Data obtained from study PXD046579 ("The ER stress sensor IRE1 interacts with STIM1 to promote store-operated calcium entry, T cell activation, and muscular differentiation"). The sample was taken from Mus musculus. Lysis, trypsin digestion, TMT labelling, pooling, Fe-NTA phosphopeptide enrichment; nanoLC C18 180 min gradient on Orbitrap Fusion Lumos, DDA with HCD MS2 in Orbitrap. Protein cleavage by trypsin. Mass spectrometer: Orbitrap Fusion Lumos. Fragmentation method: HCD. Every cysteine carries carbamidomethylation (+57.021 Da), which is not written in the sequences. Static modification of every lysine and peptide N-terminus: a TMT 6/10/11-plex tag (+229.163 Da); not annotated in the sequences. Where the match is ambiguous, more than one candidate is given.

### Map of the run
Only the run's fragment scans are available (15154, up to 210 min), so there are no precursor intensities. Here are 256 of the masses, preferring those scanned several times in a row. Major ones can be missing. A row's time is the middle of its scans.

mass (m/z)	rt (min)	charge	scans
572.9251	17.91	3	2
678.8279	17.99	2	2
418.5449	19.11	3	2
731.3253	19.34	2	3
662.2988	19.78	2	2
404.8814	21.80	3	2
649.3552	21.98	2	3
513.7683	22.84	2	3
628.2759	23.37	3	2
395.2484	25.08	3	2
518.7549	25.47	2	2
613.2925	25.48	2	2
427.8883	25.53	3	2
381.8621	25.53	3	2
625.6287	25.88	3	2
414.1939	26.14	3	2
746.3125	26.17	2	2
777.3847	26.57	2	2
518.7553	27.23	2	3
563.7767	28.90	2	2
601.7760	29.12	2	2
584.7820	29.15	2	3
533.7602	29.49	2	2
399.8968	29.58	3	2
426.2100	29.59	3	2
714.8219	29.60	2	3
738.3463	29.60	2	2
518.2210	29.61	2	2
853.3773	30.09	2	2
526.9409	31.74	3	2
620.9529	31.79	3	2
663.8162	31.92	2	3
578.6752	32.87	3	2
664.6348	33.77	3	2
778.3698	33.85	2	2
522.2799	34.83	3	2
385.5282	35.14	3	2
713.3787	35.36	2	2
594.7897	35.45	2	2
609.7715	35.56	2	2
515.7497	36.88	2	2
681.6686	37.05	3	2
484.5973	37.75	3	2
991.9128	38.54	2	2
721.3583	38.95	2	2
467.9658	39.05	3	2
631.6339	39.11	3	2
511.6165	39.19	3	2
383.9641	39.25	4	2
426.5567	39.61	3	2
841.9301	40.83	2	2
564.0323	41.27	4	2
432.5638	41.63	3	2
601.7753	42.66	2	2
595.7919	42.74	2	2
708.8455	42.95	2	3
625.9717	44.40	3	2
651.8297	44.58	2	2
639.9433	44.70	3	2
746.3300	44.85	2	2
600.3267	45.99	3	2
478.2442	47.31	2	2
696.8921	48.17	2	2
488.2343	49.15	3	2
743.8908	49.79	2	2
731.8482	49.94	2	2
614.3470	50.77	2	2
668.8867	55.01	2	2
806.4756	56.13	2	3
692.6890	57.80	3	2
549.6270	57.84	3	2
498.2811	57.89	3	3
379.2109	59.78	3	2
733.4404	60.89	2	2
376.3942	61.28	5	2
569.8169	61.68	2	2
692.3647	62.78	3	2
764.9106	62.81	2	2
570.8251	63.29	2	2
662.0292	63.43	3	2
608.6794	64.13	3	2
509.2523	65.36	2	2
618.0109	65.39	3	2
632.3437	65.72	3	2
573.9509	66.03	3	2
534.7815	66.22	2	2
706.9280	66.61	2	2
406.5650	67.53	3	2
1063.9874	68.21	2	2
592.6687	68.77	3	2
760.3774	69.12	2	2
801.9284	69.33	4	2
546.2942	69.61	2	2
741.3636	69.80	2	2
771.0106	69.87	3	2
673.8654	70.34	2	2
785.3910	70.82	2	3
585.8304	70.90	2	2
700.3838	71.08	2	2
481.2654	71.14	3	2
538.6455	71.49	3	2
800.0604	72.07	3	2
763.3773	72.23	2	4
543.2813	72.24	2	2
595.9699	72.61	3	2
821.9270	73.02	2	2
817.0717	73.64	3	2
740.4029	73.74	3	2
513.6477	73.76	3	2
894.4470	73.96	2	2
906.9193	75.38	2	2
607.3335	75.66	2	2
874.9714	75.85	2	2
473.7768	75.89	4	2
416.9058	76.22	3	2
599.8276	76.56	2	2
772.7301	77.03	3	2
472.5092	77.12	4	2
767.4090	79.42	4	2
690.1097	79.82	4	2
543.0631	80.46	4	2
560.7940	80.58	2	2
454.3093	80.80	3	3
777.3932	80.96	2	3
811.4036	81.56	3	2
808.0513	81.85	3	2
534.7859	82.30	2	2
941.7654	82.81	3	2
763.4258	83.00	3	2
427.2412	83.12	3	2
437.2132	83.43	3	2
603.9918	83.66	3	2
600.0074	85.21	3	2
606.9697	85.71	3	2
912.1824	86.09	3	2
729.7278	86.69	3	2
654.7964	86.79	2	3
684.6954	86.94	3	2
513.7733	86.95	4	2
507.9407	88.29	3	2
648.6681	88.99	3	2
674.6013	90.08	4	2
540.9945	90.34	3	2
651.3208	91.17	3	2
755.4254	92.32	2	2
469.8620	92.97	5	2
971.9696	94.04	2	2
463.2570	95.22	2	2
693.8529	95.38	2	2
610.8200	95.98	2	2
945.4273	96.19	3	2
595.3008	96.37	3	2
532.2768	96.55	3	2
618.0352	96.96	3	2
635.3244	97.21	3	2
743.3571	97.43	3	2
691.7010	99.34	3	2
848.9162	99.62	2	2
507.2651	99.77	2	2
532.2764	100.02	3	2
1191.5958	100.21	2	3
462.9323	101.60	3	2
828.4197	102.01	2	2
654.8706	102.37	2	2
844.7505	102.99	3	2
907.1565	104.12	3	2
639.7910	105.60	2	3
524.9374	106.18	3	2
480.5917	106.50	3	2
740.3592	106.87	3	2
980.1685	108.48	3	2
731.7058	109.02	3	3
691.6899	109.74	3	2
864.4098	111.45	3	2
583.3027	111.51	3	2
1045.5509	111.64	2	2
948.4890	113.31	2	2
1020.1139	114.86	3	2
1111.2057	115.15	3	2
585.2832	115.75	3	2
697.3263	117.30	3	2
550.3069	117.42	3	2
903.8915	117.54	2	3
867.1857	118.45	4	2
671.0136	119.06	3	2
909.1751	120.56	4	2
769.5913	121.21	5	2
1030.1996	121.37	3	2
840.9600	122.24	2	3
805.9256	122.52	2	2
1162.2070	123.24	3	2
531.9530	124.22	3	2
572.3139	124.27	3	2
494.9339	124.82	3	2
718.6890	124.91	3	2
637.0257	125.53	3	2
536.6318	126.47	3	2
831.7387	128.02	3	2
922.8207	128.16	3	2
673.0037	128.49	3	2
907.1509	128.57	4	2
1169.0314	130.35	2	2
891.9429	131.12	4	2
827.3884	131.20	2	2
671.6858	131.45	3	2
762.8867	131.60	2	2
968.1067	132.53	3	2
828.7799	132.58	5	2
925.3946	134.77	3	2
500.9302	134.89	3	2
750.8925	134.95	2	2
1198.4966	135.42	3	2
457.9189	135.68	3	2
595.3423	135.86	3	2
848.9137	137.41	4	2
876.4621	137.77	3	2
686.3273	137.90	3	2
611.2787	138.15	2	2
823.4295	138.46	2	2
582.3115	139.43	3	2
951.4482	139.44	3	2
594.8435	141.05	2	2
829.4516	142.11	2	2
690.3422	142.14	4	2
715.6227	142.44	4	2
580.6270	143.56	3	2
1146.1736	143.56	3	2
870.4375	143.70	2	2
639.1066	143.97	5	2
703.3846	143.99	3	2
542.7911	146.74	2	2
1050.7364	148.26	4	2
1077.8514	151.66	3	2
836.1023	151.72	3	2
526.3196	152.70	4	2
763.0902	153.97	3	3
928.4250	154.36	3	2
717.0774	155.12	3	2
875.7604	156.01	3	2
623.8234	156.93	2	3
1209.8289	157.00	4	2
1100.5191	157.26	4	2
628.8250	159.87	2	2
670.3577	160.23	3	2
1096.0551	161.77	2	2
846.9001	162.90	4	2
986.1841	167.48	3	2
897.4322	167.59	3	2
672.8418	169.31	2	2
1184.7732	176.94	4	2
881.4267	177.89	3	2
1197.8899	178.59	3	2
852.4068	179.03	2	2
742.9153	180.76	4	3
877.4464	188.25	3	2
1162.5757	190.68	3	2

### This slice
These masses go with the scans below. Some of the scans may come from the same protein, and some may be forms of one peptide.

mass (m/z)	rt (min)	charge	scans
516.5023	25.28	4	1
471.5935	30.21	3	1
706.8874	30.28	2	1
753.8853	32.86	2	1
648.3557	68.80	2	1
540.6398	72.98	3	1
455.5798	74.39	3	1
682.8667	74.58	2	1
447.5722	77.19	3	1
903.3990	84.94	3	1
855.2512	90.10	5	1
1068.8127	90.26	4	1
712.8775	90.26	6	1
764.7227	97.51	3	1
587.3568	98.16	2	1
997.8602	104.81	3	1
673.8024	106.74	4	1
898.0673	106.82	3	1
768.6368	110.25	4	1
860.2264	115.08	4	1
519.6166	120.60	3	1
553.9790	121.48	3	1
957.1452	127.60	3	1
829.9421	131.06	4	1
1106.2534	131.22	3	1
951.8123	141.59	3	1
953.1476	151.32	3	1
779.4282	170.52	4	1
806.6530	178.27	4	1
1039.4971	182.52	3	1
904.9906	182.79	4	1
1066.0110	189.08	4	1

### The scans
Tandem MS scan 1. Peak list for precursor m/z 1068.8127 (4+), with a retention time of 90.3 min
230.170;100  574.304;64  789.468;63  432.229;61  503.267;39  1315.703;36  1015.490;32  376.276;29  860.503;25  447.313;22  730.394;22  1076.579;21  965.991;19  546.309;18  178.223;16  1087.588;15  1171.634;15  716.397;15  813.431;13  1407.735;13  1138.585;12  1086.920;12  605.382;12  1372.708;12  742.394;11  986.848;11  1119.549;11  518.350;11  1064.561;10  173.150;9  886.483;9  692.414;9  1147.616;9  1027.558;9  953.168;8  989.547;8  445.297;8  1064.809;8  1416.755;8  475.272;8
Likeliest peptide: SDAAPAASDSKPSSAEPAPSSKETPAASEAPSSAAK
P(correct): 99%
From: Brain acid soluble protein 1 (Basp1, Q91XV3)
Marked peaks:
230.170	cleaved tag
376.276	y1
432.229	b2
445.297	internal SK
447.313	y2
475.272	a3
503.267	b3
518.350	y3
546.309	a4
574.304	b4
605.382	y4
692.414	y5
730.394	b11^2
742.394	b6
789.468	y6
813.431	b7
860.503	y7
965.991	b16^2
989.547	y8
1015.490	b9
1064.561	parent-NH3^4
1064.809	parent-NH3^4 13C
1076.579	y9
1087.588	y18^2
1147.616	y10
1171.634	y20^2
1315.703	y12
1416.755	y13

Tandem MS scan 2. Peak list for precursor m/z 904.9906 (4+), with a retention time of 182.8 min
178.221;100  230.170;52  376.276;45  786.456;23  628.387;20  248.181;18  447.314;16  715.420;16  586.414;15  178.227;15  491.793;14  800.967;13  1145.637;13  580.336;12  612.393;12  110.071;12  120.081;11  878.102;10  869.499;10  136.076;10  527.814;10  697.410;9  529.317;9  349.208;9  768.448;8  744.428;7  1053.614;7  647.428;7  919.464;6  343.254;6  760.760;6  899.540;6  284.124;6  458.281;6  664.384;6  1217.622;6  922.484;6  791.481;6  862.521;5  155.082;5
Likeliest peptide: EVAVSALTALCSEYYVKEPGEAGSSIAK
P(correct): 90%
From: Tubulin-specific chaperone D (Tbcd, Q8BYA0)
Marked peaks:
136.076	imm. Y
230.170	cleaved tag
284.124	internal EPG
376.276	y1
447.314	y2
458.281	b2
529.317	b3
628.387	b4
647.428	y4
697.410	b5-H2O
715.420	b5
768.448	b6-H2O
786.456	b6
791.481	y6
862.521	y7
899.540	b7
1053.614	b9-H2O
1145.637	y10

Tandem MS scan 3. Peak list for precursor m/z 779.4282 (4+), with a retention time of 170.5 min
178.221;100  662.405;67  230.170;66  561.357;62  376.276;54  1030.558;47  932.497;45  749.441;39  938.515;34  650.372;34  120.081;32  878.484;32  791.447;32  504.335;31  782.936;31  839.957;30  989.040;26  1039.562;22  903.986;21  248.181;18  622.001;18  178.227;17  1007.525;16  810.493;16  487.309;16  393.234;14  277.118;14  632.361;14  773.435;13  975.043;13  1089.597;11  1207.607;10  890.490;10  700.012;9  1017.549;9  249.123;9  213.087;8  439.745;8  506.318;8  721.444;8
Likeliest peptide: YIGSVEEAEKNQGLTVFETGQK
P(correct): 99%
From: Pre-mRNA-processing factor 17 (Cdc40, Q9DC48)
Marked peaks:
120.081	imm. F
230.170	cleaved tag
249.123	internal FE-CO
277.118	internal FE
376.276	y1
393.234	b1
487.309	y2-NH3
504.335	y2
506.318	b2
561.357	y3
632.361	b4-H2O
650.372	b4
662.405	y4
721.444	a5
749.441	b5
773.435	y5-H2O
782.936	b10^2
791.447	y5
839.957	b11^2
878.484	b6
903.986	b12^2
932.497	b13^2
938.515	y6
989.040	b14^2
1007.525	b7
1030.558	b15-H2O^2
1039.562	b15^2
1207.607	b9

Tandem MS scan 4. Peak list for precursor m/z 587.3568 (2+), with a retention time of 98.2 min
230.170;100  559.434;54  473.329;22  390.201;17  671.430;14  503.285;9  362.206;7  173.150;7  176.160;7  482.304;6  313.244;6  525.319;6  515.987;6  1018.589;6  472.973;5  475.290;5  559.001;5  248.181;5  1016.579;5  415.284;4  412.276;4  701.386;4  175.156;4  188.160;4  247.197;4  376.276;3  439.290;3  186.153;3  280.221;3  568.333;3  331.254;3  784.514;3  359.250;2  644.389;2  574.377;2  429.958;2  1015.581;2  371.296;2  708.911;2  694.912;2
Likeliest peptide: unknown

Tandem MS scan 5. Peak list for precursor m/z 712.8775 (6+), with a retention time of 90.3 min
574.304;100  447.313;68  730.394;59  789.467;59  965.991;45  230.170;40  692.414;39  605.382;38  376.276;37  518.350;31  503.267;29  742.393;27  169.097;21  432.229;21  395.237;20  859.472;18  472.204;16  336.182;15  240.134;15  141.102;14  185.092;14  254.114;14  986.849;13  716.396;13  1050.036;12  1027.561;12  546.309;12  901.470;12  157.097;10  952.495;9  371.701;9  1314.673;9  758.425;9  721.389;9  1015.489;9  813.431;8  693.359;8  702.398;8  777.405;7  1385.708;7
Same neutral mass as scan 1, in a different charge state and at about the same time. Recurring here: scan 1's b11^2, b16^2, y1, y2, y3, y4, y5 and y6.
Likeliest peptide: SDAAPAASDSKPSSAEPAPSSKETPAASEAPSSAAK
P(correct): 90%
From: Brain acid soluble protein 1 (Basp1, Q91XV3)
Marked peaks:
141.102	internal AP-CO
157.097	internal PS-CO
169.097	internal AP
185.092	internal PS
230.170	cleaved tag
240.134	internal AAP
376.276	y1
395.237	y6^2
432.229	b2
447.313	y2
472.204	internal PSSAE
503.267	b3
518.350	y3
546.309	a4
574.304	b4
605.382	y4
692.414	y5
721.389	b11-H2O^2
730.394	b11^2
742.393	b6
758.425	internal PSSKE
789.467	y6
813.431	b7
859.472	internal PSSKET
901.470	b15^2
965.991	b16^2
1015.489	b9
1050.036	b18^2

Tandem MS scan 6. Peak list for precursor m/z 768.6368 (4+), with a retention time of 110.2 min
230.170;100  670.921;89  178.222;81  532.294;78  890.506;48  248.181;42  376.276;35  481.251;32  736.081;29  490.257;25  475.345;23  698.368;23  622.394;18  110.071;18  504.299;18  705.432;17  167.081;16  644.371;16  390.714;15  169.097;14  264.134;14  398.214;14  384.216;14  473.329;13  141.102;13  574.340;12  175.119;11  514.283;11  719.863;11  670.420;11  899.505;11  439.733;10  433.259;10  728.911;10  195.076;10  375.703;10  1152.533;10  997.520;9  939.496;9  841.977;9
Likeliest peptide: SSQPS(+79.97)PTTVPASDS(+79.97)PPAKQDVK
P(correct): 85%
From: MAP7 domain-containing protein 1 (Map7d1, A2AJI0)
Marked peaks:
141.102	internal PA-CO
169.097	internal PA
230.170	cleaved tag
376.276	y1
475.345	y2
504.299	a3
514.283	b3-H2O
532.294	b3
622.394	y7^2
670.921	y8^2
698.368	b5-H3PO4
705.432	y9-H3PO4^2
841.977	y12-H3PO4^2
890.506	y13-H3PO4^2
939.496	y13^2
997.520	b8-H3PO4

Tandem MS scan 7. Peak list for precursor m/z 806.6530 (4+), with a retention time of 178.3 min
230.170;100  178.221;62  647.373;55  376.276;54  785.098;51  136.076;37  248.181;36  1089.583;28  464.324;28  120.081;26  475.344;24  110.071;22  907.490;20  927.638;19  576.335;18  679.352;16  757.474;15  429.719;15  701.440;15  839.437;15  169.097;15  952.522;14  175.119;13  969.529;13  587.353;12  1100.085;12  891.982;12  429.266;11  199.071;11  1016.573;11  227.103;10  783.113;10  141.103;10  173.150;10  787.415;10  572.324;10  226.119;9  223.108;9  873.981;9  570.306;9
Likeliest peptide: QAFAPYYSEDYTENLLHLHDAEIVR
P(correct): 90%
From: Protein regulator of cytokinesis 1 (Prc1, Q99K43)
Marked peaks:
110.071	imm. H
120.081	imm. F
136.076	imm. Y
175.119	y1
230.170	cleaved tag
429.266	b2
576.335	b3
587.353	y5
647.373	b4
839.437	y7
907.490	b6
952.522	y8
1089.583	y9

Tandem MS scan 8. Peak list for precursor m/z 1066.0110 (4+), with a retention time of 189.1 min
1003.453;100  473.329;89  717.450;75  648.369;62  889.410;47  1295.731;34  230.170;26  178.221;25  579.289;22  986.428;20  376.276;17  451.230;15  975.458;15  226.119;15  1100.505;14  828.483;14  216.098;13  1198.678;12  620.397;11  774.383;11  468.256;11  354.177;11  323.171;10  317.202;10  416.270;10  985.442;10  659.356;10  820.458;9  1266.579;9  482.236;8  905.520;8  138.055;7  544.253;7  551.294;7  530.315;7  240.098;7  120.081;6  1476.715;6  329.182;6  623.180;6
Likeliest peptide: SVNEDDNPPS(+79.97)PIGGDM(+15.99)MDSLISQLQPPQQQPFPK
P(correct): 45%
Also possible: SVNEDDNPPS(+79.97)PIGGDMM(+15.99)DSLISQLQPPQQQPFPK (40%)
Positional isomers that this scan does not fully resolve.
From: Mediator of RNA polymerase II transcription subunit 14 (Med14, A2ABV5)
Marked peaks for the leading candidate:
120.081	imm. F
216.098	internal SQ
226.119	internal QP
230.170	cleaved tag
317.202	b1
323.171	internal QPP
329.182	internal ISQ
354.177	internal PQQ
376.276	y1
416.270	b2
451.230	internal QPPQ
473.329	y2
482.236	internal PQQQ
530.315	b3
579.289	internal PPQQQ
620.397	y3
648.369	y9^2
659.356	b4
717.450	y4
774.383	b5
828.483	y5-NH3
889.410	b6
975.458	a7
985.442	b7-H2O
986.428	b7-NH3
1003.453	b7
1100.505	b8
1198.678	y8
1266.579	b10-H3PO4
1295.731	y9
1476.715	b12-H3PO4

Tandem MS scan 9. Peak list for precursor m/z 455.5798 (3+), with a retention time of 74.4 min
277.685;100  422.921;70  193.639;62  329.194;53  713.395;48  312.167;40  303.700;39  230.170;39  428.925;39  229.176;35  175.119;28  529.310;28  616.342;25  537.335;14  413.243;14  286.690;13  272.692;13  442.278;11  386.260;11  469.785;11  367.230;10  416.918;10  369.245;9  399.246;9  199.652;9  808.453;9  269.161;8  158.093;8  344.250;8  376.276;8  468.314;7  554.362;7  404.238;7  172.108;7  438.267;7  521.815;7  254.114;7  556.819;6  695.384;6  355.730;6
Likeliest peptide: RVS(+79.97)PSSLPGR
P(correct): 99%
From: Transmembrane protein 201 (Tmem201, A2A8U2)
Marked peaks:
158.093	y1-NH3
175.119	y1
193.639	b1^2
230.170	cleaved tag
277.685	b3-H3PO4^2
312.167	y3-NH3
329.194	y3
413.243	b6-H3PO4^2
422.921	parent-H3PO4^3
442.278	y4
468.314	b2-NH3
469.785	b7-H3PO4^2
529.310	y5
554.362	b3-H3PO4
616.342	y6
695.384	y7-H2O
713.395	y7

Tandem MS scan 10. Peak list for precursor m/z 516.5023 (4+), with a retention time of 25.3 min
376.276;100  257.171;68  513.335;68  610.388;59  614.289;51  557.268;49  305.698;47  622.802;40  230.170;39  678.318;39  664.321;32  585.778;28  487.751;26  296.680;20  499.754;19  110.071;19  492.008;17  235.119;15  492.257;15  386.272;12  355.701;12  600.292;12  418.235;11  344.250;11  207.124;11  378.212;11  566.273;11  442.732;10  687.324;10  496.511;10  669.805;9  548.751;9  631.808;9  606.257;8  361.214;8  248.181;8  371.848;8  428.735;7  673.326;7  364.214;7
Likeliest peptide: RHS(+79.97)YENDGGQPHK
P(correct): 99%
From: Nuclear cap-binding protein subunit 1 (Ncbp1, Q3UYV9)
Marked peaks:
110.071	imm. H
207.124	internal PH-CO
230.170	cleaved tag
235.119	internal PH
257.171	y2^2
296.680	b3-H3PO4^2
305.698	y3^2
361.214	y4-NH3^2
376.276	y1
378.212	b4-H3PO4^2
386.272	b1
418.235	y6-NH3^2
442.732	b5-H3PO4^2
492.008	parent-H3PO4^4
492.257	parent-H3PO4^4 13C
499.754	b6-H3PO4^2
513.335	y2
557.268	b7-H3PO4^2
585.778	b8-H3PO4^2
606.257	b7^2
610.388	y3
614.289	b9-H3PO4^2
678.318	b10-H3PO4^2

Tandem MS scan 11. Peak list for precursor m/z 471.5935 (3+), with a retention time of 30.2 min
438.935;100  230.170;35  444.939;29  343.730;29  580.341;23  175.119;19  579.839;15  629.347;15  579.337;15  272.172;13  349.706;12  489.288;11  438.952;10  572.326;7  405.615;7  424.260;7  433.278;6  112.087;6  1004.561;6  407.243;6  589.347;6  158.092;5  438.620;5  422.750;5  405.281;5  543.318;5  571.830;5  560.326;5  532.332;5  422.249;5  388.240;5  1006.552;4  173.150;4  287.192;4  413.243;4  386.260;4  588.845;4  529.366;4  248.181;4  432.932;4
Likeliest peptide: GTTAS(+79.97)PKGR
P(correct): 99%
From: MAP7 domain-containing protein 1 (Map7d1, A2AJI0)
Marked peaks:
112.087	imm. R-NH3
158.092	y1-NH3
175.119	y1
230.170	cleaved tag
287.192	b1
343.730	y4^2
388.240	b2
438.935	parent-H3PO4^3
489.288	b3
532.332	a4
560.326	b4
629.347	b5-H3PO4

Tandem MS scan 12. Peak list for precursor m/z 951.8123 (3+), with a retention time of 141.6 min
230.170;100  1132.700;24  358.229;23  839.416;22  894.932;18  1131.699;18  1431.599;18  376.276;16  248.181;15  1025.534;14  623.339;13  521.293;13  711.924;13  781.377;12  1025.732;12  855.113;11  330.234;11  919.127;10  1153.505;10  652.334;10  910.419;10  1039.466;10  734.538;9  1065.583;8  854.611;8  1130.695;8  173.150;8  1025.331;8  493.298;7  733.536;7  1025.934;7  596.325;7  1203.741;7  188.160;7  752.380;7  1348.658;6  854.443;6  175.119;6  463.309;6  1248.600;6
Likeliest peptide: QYMEEENYDKIISECSK
P(correct): 99%
From: Mitochondrial import receptor subunit TOM70 (Tomm70, Q9CZW5)
Marked peaks:
230.170	cleaved tag
330.234	a1
358.229	b1
376.276	y1
463.309	y2
493.298	a2
521.293	b2
623.339	y3
652.334	b3
711.924	y8^2
752.380	y4
781.377	b4
839.416	y5
894.932	b10^2
910.419	b5
1039.466	b6
1065.583	y7
1153.505	b7
1248.600	y16^2
1431.599	b9

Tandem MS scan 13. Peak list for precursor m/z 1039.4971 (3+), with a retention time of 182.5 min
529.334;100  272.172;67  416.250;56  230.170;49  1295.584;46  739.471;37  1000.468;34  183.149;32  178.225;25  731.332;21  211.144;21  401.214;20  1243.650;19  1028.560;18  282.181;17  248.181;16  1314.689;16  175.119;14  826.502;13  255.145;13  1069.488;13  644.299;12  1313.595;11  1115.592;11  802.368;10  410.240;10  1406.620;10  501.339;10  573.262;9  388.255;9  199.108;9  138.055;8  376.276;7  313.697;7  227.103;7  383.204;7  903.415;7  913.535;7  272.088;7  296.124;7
Likeliest peptide: WIPLSSDSQAPLAQPES(+79.97)PTASAGDEPR
P(correct): 99%
From: OTU domain-containing protein 7B (Otud7b, B2RUR8)
Marked peaks:
175.119	y1
183.149	internal IP-CO
199.108	internal PT
211.144	internal IP
227.103	internal PE
230.170	cleaved tag
255.145	y2-NH3
272.172	y2
282.181	internal APL
383.204	y3-H2O
388.255	a1
401.214	y3
410.240	internal QAPL
416.250	b1
501.339	a2
529.334	b2
573.262	y5
644.299	y6
731.332	y7
739.471	b4
802.368	y8
826.502	b5
903.415	y9
913.535	b6
1000.468	y10
1028.560	b7
1069.488	y11-H3PO4
1115.592	b8
1243.650	b9
1295.584	y13-H3PO4
1314.689	b10

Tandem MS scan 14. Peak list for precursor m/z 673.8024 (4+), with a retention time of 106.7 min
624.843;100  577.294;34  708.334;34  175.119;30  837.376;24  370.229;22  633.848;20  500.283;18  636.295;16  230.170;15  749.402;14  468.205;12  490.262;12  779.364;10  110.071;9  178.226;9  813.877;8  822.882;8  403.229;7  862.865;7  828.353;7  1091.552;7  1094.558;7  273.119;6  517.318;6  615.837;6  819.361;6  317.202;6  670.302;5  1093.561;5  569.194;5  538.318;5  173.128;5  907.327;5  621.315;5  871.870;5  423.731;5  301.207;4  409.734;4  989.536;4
Likeliest peptide: AS(+79.97)PALGSGHHDGSGDSLEMSSLDR
P(correct): 99%
From: Mitochondrial import receptor subunit TOM70 (Tomm70, Q9CZW5)
Marked peaks:
110.071	imm. H
175.119	y1
230.170	cleaved tag
273.119	y2-NH3
301.207	b1
370.229	b2-H3PO4
403.229	y3
468.205	b2
490.262	y4
538.318	b4-H3PO4
577.294	y5
621.315	b11-H3PO4^2
636.295	b4
670.302	b11^2
708.334	y6
779.364	b15-H3PO4^2
819.361	y7-H2O
822.882	b16-H3PO4^2
828.353	b15^2
837.376	y7
862.865	b16-H2O^2
871.870	b16^2
989.536	b9-H3PO4

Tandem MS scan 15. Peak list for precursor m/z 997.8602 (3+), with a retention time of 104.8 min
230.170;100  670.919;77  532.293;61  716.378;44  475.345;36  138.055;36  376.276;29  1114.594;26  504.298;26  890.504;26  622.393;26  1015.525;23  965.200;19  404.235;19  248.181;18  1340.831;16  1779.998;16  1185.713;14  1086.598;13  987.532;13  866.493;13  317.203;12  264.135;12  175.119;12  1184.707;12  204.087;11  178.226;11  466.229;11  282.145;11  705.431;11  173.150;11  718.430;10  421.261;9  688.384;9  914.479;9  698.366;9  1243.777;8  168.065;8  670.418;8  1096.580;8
Against scan 6, this peptide measures about 79.96 Da lighter. Recurring here: scan 6's b3, y1, y2, y7^2 and y8^2.
Likeliest peptide: SSQPSPTTVPASDS(+79.97)PPAKQDVK
P(correct): 98%
From: MAP7 domain-containing protein 1 (Map7d1, A2AJI0)
Marked peaks:
230.170	cleaved tag
264.135	internal PSP-H2O
282.145	internal PSP
317.203	b1
376.276	y1
404.235	b2
475.345	y2
504.298	a3
532.293	b3
622.393	y7^2
670.919	y8^2
688.384	a5
698.366	b5-H2O
705.431	y9-H3PO4^2
716.378	b5
718.430	y4
866.493	internal PPAKQD
890.504	y13-H3PO4^2
914.479	b7
965.200	parent-H3PO4^3
987.532	a8
1015.525	b8
1086.598	a9
1096.580	b9-H2O
1114.594	b9
1243.777	y7
1340.831	y8
1779.998	y13-H3PO4

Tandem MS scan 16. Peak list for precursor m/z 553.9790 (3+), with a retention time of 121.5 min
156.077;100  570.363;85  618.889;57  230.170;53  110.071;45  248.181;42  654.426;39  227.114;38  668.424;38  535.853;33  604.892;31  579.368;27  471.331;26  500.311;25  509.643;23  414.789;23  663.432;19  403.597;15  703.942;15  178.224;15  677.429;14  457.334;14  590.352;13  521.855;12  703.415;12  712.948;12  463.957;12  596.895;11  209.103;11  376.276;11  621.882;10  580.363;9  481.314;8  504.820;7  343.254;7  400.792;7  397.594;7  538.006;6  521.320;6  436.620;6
Likeliest peptide: LQKLES(+79.97)PVAH
P(correct): 99%
From: E3 ubiquitin-protein ligase synoviolin (Syvn1, Q9DBY1)
Marked peaks:
110.071	imm. H
156.077	y1
209.103	y2-H2O
227.114	y2
230.170	cleaved tag
343.254	b1
414.789	b3^2
471.331	b4^2
521.320	parent-H3PO4^3
535.853	b5^2
570.363	b6-H3PO4^2
618.889	b7-H3PO4^2
668.424	b8-H3PO4^2
703.942	b9-H3PO4^2

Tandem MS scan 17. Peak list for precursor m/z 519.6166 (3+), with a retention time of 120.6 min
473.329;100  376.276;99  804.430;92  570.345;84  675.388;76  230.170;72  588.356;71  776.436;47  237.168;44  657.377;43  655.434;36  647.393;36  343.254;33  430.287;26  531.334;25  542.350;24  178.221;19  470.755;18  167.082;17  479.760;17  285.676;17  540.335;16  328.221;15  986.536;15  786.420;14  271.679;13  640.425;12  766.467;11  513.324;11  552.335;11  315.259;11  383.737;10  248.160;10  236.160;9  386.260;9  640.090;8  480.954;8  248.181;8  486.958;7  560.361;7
Likeliest peptide: LSTGSELS(+79.97)PK
P(correct): 99%
From: MAP7 domain-containing protein 1 (Map7d1, A2AJI0)
Marked peaks:
230.170	cleaved tag
237.168	y2^2
271.679	y3-H3PO4^2
315.259	a1
328.221	y4-H3PO4^2
343.254	b1
376.276	y1
430.287	b2
473.329	y2
486.958	parent-H3PO4^3
513.324	b3-H2O
531.334	b3
542.350	y3-H3PO4
560.361	a4
570.345	b4-H2O
588.356	b4
647.393	a5
655.434	y4-H3PO4
657.377	b5-H2O
675.388	b5
776.436	a6
786.420	b6-H2O
804.430	b6
986.536	b8-H3PO4

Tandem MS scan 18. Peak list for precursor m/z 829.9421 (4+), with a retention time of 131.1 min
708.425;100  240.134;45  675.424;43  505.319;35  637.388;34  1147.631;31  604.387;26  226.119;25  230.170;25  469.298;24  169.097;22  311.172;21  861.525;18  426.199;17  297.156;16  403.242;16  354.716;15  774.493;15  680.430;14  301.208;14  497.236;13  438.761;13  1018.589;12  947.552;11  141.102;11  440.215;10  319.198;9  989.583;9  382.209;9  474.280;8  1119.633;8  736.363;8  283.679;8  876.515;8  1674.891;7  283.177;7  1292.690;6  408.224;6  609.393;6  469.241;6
Likeliest peptide: APAPAAPAAAEPQAEAPAAAASSEQSVAVKE
P(correct): 99%
From: Brain acid soluble protein 1 (Basp1, Q91XV3)
Marked peaks:
141.102	internal PA-CO
169.097	internal PA
226.119	internal PQ
230.170	cleaved tag
240.134	internal APA
297.156	internal PQA
301.208	b1
311.172	internal APAA
382.209	internal PAAAA
408.224	internal PAPAA
426.199	internal AEPQ
440.215	internal PAAAE
469.241	internal PAAAAS
469.298	b3
497.236	internal PQAEA
505.319	y2
604.387	y3
609.393	a5
637.388	b5
675.424	y4
680.430	a6
708.425	b6
774.493	y5
861.525	y6
876.515	b8
947.552	b9
989.583	y7
1018.589	b10
1119.633	a11
1147.631	b11
1292.690	y10

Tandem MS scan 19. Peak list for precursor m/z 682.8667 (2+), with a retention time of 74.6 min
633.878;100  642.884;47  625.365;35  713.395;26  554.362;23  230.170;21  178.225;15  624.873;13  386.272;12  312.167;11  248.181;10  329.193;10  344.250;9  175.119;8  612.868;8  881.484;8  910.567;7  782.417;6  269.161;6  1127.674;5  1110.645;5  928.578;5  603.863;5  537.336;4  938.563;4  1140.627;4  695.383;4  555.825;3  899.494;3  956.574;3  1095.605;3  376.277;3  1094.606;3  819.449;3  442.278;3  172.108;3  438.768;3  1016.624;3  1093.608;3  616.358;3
The same neutral mass as scan 9, in a different charge state and at about the same time. The peaks in common include scan 9's y1, y3, y4 and y7.
Likeliest peptide: RVS(+79.97)PSSLPGR
P(correct): 98%
From: Transmembrane protein 201 (Tmem201, A2A8U2)
Marked peaks:
175.119	y1
230.170	cleaved tag
312.167	y3-NH3
329.193	y3
386.272	b1
442.278	y4
554.362	b3-H3PO4
633.878	parent-H3PO4^2
695.383	y7-H2O
713.395	y7
782.417	y8-H3PO4
881.484	y9-H3PO4
938.563	b7-H3PO4

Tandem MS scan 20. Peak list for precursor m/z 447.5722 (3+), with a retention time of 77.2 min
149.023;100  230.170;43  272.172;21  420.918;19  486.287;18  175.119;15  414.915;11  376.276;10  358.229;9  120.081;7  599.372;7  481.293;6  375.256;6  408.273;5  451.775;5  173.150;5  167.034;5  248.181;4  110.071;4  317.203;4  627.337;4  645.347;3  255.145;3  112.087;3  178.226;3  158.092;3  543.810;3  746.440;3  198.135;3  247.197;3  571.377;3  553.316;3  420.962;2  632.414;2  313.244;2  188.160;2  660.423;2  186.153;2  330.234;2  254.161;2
Likeliest peptide: QQLFRS(+79.97)PR
P(correct): 99%
From: Transmembrane protein 201 (Tmem201, A2A8U2)
Marked peaks:
112.087	imm. R-NH3
120.081	imm. F
158.092	y1-NH3
175.119	y1
230.170	cleaved tag
254.161	y2-H2O
255.145	y2-NH3
272.172	y2
330.234	a1
358.229	b1
414.915	parent-H3PO4^3
451.775	b5^2
486.287	b2
571.377	a3
599.372	b3
746.440	b4

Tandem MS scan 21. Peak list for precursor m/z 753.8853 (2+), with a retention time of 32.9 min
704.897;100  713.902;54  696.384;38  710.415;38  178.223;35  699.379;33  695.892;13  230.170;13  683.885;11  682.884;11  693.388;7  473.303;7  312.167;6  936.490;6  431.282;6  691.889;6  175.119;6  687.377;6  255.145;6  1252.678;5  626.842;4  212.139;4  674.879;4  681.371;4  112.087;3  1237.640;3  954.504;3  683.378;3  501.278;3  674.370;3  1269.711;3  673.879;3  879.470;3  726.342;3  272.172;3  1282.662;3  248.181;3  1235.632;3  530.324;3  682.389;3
Likeliest peptide: SRGPT(+79.97)PTATGPR
P(correct): 99%
From: MAP7 domain-containing protein 1 (Map7d1, A2AJI0)
Marked peaks:
112.087	imm. R-NH3
175.119	y1
230.170	cleaved tag
255.145	y2-NH3
272.172	y2
312.167	y3-NH3
473.303	b2
501.278	y5
530.324	b3
681.371	y7-H2O
699.379	y7
704.897	parent-H3PO4^2
710.415	b5-H3PO4
879.470	y9-H3PO4
936.490	y10-H3PO4

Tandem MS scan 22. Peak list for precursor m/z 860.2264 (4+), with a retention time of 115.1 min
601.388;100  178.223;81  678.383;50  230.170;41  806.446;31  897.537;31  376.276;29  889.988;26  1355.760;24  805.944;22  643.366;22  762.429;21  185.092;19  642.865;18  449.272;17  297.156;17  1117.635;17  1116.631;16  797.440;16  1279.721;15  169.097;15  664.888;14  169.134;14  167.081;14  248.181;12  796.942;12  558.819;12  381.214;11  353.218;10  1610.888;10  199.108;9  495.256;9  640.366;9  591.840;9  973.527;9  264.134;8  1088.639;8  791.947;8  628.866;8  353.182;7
Likeliest peptide: AAEEKEPAAPASPAPSPVPSPTPAQPQK
P(correct): 90%
From: MAP7 domain-containing protein 1 (Map7d1, A2AJI0)
Marked peaks:
167.081	internal SP-H2O
169.097	internal PA
185.092	internal SP
199.108	internal PT
230.170	cleaved tag
297.156	internal PAQ
353.182	internal PASP
376.276	y1
381.214	internal PSPV
449.272	y6^2
495.256	internal PTPAQ
558.819	b6^2
591.840	y9^2
601.388	y3
640.366	y10^2
642.865	b8^2
643.366	b8^2 13C
678.383	b9^2
762.429	b11^2
796.942	b12-H2O^2
797.440	b12-H2O^2 13C
805.944	b12^2
806.446	b12^2 13C
889.988	b14^2
897.537	y6
973.527	b16-NH3^2
1088.639	a6
1116.631	b6
1117.635	b6 13C
1279.721	y10
1355.760	b9
1610.888	b12

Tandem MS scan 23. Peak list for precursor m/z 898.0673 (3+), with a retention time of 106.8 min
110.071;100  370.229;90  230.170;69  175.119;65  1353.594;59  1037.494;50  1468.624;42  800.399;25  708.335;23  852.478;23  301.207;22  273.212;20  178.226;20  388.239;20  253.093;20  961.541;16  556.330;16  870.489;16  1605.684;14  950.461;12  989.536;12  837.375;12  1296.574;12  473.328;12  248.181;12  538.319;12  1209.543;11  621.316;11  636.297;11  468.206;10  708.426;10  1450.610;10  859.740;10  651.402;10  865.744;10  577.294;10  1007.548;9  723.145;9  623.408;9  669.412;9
The same neutral mass as scan 14, in a different charge state and at about the same time. The peaks in common include that scan's b1, b2, b4, y1, y5, y6 and y7.
Likeliest peptide: AS(+79.97)PALGSGHHDGSGDSLEMSSLDR
P(correct): 98%
From: Mitochondrial import receptor subunit TOM70 (Tomm70, Q9CZW5)
Marked peaks:
110.071	imm. H
175.119	y1
230.170	cleaved tag
253.093	internal HD
273.212	a1
301.207	b1
370.229	b2-H3PO4
468.206	b2
538.319	b4-H3PO4
577.294	y5
621.316	b11-H3PO4^2
636.297	b4
651.402	b5-H3PO4
708.335	y6
708.426	b6-H3PO4
837.375	y7
852.478	b8-H3PO4
950.461	b8
989.536	b9-H3PO4
1037.494	y9
1209.543	y11
1296.574	y12
1353.594	y13
1450.610	y14-H2O
1468.624	y14
1605.684	y15

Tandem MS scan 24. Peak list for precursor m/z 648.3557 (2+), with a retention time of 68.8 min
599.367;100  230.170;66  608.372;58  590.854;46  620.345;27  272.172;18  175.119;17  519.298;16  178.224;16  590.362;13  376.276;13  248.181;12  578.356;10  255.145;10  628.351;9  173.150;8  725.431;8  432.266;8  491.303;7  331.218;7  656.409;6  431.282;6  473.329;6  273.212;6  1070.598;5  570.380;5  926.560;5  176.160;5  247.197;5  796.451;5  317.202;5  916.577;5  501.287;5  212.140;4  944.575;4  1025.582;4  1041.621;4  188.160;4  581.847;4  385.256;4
Likeliest peptide: SRS(+79.97)AVTLPR
P(correct): 95%
From: MAP7 domain-containing protein 1 (Map7d1, A2AJI0)
Marked peaks:
175.119	y1
230.170	cleaved tag
255.145	y2-NH3
272.172	y2
317.202	b1
385.256	y3
599.367	parent-H3PO4^2
656.409	y6
725.431	y7-H3PO4
926.560	b7-H3PO4

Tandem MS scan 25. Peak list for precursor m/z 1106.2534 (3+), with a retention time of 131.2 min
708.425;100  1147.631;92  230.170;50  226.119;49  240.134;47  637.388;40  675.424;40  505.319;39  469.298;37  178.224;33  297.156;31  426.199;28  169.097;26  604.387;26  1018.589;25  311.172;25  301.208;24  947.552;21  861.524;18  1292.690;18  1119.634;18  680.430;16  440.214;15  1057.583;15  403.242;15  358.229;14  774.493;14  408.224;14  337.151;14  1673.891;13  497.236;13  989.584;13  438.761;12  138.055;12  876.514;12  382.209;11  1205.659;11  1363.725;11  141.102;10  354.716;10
The same neutral mass as scan 18, at another charge and at about the same time. Recurring here: scan 18's b11, y2, y3, y4, y5, y6, y7 and y10.
Likeliest peptide: APAPAAPAAAEPQAEAPAAAASSEQSVAVKE
P(correct): 99%
From: Brain acid soluble protein 1 (Basp1, Q91XV3)
Marked peaks:
141.102	internal PA-CO
169.097	internal PA
226.119	internal PQ
230.170	cleaved tag
240.134	internal APA
297.156	internal PQA
301.208	b1
311.172	internal APAA
382.209	internal PAAAA
408.224	internal PAPAA
426.199	internal AEPQ
440.214	internal PAAAE
469.298	b3
497.236	internal PQAEA
505.319	y2
604.387	y3
637.388	b5
675.424	y4
680.430	a6
708.425	b6
774.493	y5
861.524	y6
876.514	b8
947.552	b9
989.584	y7
1018.589	b10
1119.634	a11
1147.631	b11
1205.659	y9
1292.690	y10
1363.725	y11
1673.891	y15

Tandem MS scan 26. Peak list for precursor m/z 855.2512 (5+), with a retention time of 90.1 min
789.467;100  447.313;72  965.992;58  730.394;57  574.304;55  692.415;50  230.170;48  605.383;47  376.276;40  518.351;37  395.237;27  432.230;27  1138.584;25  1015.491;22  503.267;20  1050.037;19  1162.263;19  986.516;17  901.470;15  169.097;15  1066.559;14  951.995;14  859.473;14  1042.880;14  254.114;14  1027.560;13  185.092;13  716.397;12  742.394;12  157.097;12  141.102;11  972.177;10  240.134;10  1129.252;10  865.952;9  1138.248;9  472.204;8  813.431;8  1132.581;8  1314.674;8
The same neutral mass as scan 5, in a different charge state and at about the same time. The peaks in common include scan 5's b18^2, y1, y2, y3, y4, y5, y6 and y6^2.
Likeliest peptide: SDAAPAASDSKPSSAEPAPSSKETPAASEAPSSAAK
P(correct): 99%
From: Brain acid soluble protein 1 (Basp1, Q91XV3)
Marked peaks:
141.102	internal AP-CO
157.097	internal PS-CO
169.097	internal AP
185.092	internal PS
230.170	cleaved tag
240.134	internal AAP
376.276	y1
395.237	y6^2
432.230	b2
447.313	y2
472.204	internal PSSAE
503.267	b3
518.351	y3
574.304	b4
605.383	y4
692.415	y5
730.394	b11^2
742.394	b6
789.467	y6
813.431	b7
859.473	internal PSSKET
865.952	b14^2
901.470	b15^2
965.992	b16^2
986.516	b24^3
1015.491	b9
1050.037	b18^2
1138.248	b29^3
1138.584	b29^3 13C

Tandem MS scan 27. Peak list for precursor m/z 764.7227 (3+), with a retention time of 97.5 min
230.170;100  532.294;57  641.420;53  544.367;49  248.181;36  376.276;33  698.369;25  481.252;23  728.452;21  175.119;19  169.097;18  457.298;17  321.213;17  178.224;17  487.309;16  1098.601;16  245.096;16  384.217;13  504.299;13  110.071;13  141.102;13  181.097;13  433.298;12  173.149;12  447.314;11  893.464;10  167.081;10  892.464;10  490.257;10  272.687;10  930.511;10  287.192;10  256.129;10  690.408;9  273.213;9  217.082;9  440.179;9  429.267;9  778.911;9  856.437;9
Against scan 15, the neutral mass is about 699.41 Da lighter. The peaks in common include scan 15's b3 and y1. Moved by the same mass, divided by the ion's charge: scan 15's y7 to 544.367 (y3 here), y7^2 to 272.687 (y3^2 here), y8 to 641.420 (y4 here), y8^2 to 321.213 (y4^2 here).
Likeliest peptide: SSQPS(+79.97)PTTVPASDSPPAK
P(correct): 90%
From: MAP7 domain-containing protein 1 (Map7d1, A2AJI0)
Marked peaks:
141.102	internal PA-CO
169.097	internal PA
230.170	cleaved tag
256.129	internal PAS
272.687	y3^2
321.213	y4^2
376.276	y1
447.314	y2
504.299	a3
532.294	b3
544.367	y3
641.420	y4
698.369	b5-H3PO4
728.452	y5
930.511	y7
1098.601	y9

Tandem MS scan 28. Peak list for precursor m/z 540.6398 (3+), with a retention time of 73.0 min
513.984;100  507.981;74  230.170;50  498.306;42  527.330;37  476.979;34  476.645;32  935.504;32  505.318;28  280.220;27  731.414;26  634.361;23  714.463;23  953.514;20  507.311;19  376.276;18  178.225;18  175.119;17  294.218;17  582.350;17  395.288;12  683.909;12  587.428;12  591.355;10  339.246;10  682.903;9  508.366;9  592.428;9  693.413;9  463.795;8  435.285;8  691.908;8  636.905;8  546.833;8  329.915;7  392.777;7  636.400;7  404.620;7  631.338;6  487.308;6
Likeliest peptide: KPGAGGS(+79.97)PALAR
P(correct): 99%
From: MAP7 domain-containing protein 1 (Map7d1, A2AJI0)
Marked peaks:
175.119	y1
230.170	cleaved tag
294.218	b1^2
435.285	b5^2
463.795	b6^2
498.306	b7-H3PO4^2
507.981	parent-H3PO4^3
527.330	y5
546.833	b8-H3PO4^2
582.350	b9-H3PO4^2
587.428	b1
631.338	b9^2
935.504	y11-H3PO4

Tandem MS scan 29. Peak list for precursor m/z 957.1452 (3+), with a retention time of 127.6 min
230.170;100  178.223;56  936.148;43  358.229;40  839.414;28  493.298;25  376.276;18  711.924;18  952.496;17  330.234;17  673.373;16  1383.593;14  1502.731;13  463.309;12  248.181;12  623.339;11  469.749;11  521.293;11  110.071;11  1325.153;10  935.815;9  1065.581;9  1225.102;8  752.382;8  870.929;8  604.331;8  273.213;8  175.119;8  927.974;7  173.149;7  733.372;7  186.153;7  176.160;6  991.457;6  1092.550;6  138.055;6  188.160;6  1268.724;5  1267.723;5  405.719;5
Compared with scan 12, the neutral mass is about 16.00 Da heavier. Recurring here: scan 12's b2, y1, y2, y3, y4, y5, y7 and y8^2.
Likeliest peptide: QYM(+15.99)EEENYDKIISECSK
P(correct): 99%
From: Mitochondrial import receptor subunit TOM70 (Tomm70, Q9CZW5)
Marked peaks:
230.170	cleaved tag
330.234	a1
358.229	b1
376.276	y1
463.309	y2
493.298	a2
521.293	b2
604.331	b3-CH4SO
623.339	y3
711.924	y8^2
733.372	b4-CH4SO
752.382	y4
839.414	y5
935.815	parent-CH4SO^3
952.496	y6
991.457	b6-CH4SO
1065.581	y7
1092.550	y14-H2O^2
1383.593	b9-CH4SO

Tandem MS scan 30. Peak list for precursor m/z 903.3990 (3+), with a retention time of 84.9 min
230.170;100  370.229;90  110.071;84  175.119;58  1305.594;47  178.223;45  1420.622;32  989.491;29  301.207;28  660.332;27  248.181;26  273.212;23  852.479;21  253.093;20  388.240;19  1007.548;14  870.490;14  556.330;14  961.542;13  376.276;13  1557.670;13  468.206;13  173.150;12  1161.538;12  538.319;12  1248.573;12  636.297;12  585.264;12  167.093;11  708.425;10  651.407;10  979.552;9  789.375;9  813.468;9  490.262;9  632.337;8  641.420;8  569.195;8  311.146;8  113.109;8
Against scan 14, the neutral mass is about 15.99 Da heavier. The peaks in common include that scan's b1, b2, b4, y1 and y4.
Likeliest peptide: AS(+79.97)PALGSGHHDGSGDSLEM(+15.99)SSLDR
P(correct): 55%
Also possible: ASPALGSGHHDGSGDS(+79.97)LEM(+15.99)SSLDR (15%); ASPALGSGHHDGSGDSLEM(+15.99)S(+79.97)SLDR (10%); ASPALGSGHHDGS(+79.97)GDSLEM(+15.99)SSLDR (10%)
Positional isomers that this scan does not fully resolve.
From: Mitochondrial import receptor subunit TOM70 (Tomm70, Q9CZW5)
Marked peaks for the leading candidate:
110.071	imm. H
175.119	y1
230.170	cleaved tag
253.093	internal HD
273.212	a1
301.207	b1
370.229	b2-H3PO4
468.206	b2
490.262	y4
538.319	b4-H3PO4
636.297	b4
651.407	b5-H3PO4
660.332	y6-CH4SO
708.425	b6-H3PO4
789.375	y7-CH4SO
852.479	b8-H3PO4
989.491	y9-CH4SO
1161.538	y11-CH4SO
1248.573	y12-CH4SO
1305.594	y13-CH4SO
1420.622	y14-CH4SO
1557.670	y15-CH4SO

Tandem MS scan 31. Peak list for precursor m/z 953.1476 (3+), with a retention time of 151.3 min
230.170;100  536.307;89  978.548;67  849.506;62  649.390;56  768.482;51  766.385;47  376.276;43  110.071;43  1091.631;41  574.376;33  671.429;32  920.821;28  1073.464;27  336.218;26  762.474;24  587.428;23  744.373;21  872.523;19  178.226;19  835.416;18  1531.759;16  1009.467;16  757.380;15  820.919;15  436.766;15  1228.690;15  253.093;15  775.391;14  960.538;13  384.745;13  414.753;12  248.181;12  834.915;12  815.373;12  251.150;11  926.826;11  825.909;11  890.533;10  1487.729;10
Likeliest peptide: KTS(+79.97)DANETEDHLESLICK
P(correct): 70%
Also possible: KT(+79.97)SDANETEDHLESLICK (20%); KTSDANET(+79.97)EDHLESLICK (5%)
Positional isomers that this scan does not fully resolve.
From: Nuclear cap-binding protein subunit 1 (Ncbp1, Q3UYV9)
Marked peaks for the leading candidate:
110.071	imm. H
230.170	cleaved tag
251.150	internal HL
253.093	internal DH
376.276	y1
436.766	b4-H3PO4^2
536.307	y2
587.428	b1
649.390	y3
762.474	y4
766.385	b10-H3PO4^2
815.373	b10^2
834.915	b11-H3PO4^2
835.416	b11-H3PO4^2 13C
849.506	y5
872.523	b4-H3PO4
960.538	y6-H2O
978.548	y6
1091.631	y7
1228.690	y8
1531.759	b10-H3PO4

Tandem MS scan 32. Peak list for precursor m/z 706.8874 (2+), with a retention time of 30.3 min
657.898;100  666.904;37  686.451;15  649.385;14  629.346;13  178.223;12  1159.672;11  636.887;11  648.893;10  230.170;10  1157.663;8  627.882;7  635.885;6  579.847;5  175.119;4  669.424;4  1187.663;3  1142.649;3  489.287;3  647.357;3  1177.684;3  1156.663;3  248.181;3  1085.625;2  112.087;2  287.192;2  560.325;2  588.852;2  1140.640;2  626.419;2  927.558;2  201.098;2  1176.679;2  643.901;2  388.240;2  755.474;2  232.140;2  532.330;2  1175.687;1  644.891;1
Same neutral mass as scan 11, at another charge and at about the same time. The peaks in common include that scan's b1, b2, b3, b4 and y1.
Likeliest peptide: GTTAS(+79.97)PKGR
P(correct): 99%
From: MAP7 domain-containing protein 1 (Map7d1, A2AJI0)
Marked peaks:
112.087	imm. R-NH3
175.119	y1
230.170	cleaved tag
232.140	y2
287.192	b1
388.240	b2
489.287	b3
532.330	a4
560.325	b4
629.346	b5-H3PO4
657.898	parent-H3PO4^2
669.424	y4-NH3
686.451	y4
755.474	y5-H3PO4
927.558	y7-H3PO4

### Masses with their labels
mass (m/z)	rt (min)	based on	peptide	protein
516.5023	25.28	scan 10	RHS(+79.97)YENDGGQPHK	Ncbp1
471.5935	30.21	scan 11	GTTAS(+79.97)PKGR	Map7d1
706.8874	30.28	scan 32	GTTAS(+79.97)PKGR	Map7d1
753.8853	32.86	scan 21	SRGPT(+79.97)PTATGPR	Map7d1
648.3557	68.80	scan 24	SRS(+79.97)AVTLPR	Map7d1
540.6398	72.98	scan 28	KPGAGGS(+79.97)PALAR	Map7d1
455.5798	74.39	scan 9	RVS(+79.97)PSSLPGR	Tmem201
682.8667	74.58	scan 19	RVS(+79.97)PSSLPGR	Tmem201
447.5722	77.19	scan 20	QQLFRS(+79.97)PR	Tmem201
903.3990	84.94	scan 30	AS(+79.97)PALGSGHHDGSGDSLEM(+15.99)SSLDR (site uncertain)	Tomm70
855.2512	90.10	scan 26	SDAAPAASDSKPSSAEPAPSSKETPAASEAPSSAAK	Basp1
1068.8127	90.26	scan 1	SDAAPAASDSKPSSAEPAPSSKETPAASEAPSSAAK	Basp1
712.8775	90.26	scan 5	SDAAPAASDSKPSSAEPAPSSKETPAASEAPSSAAK	Basp1
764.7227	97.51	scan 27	SSQPS(+79.97)PTTVPASDSPPAK	Map7d1
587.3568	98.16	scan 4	unknown	-
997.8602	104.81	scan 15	SSQPSPTTVPASDS(+79.97)PPAKQDVK	Map7d1
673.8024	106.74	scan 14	AS(+79.97)PALGSGHHDGSGDSLEMSSLDR	Tomm70
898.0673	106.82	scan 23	AS(+79.97)PALGSGHHDGSGDSLEMSSLDR	Tomm70
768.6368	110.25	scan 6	SSQPS(+79.97)PTTVPASDS(+79.97)PPAKQDVK	Map7d1
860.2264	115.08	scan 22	AAEEKEPAAPASPAPSPVPSPTPAQPQK	Map7d1
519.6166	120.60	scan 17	LSTGSELS(+79.97)PK	Map7d1
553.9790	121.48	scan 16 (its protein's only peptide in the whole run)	LQKLES(+79.97)PVAH	Syvn1 (rests on one peptide)
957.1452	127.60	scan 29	QYM(+15.99)EEENYDKIISECSK	Tomm70
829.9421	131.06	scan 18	APAPAAPAAAEPQAEAPAAAASSEQSVAVKE	Basp1
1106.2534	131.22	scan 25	APAPAAPAAAEPQAEAPAAAASSEQSVAVKE	Basp1
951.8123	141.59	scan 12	QYMEEENYDKIISECSK	Tomm70
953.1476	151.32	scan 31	KTS(+79.97)DANETEDHLESLICK (site uncertain)	Ncbp1
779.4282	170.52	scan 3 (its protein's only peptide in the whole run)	YIGSVEEAEKNQGLTVFETGQK	Cdc40 (rests on one peptide)
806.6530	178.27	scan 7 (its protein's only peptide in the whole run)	QAFAPYYSEDYTENLLHLHDAEIVR	Prc1 (rests on one peptide)
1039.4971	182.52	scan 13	WIPLSSDSQAPLAQPES(+79.97)PTASAGDEPR	Otud7b
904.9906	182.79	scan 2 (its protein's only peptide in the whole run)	EVAVSALTALCSEYYVKEPGEAGSSIAK	Tbcd (rests on one peptide)
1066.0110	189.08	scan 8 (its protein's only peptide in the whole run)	SVNEDDNPPS(+79.97)PIGGDM(+15.99)MDSLISQLQPPQQQPFPK (site uncertain)	Med14 (rests on one peptide)

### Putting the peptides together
- Scans 1, 5, 18, 25 and 26: 2 peptides of Brain acid soluble protein 1 (Basp1, Q91XV3). These scans cover residues 160-226 of its 226 residues.
- Scans 6, 11, 15, 17, 21, 22, 24, 27, 28 and 32: 8 peptides of MAP7 domain-containing protein 1 (Map7d1, A2AJI0). These scans cover residues 95-106, 114-135, 313-321, 395-406, 453-462, 499-507 and 533-560 of its 846 residues.
- Scans 9, 19 and 20: 2 peptides of Transmembrane protein 201 (Tmem201, A2A8U2). These scans cover residues 431-448 of its 664 residues.
- Scans 10 and 31: 2 peptides of Nuclear cap-binding protein subunit 1 (Ncbp1, Q3UYV9). These scans cover residues 5-17 and 20-37 of its 790 residues.
- Scans 12, 14, 23, 29 and 30: 2 peptides of Mitochondrial import receptor subunit TOM70 (Tomm70, Q9CZW5). These scans cover residues 93-116 and 306-322 of its 611 residues.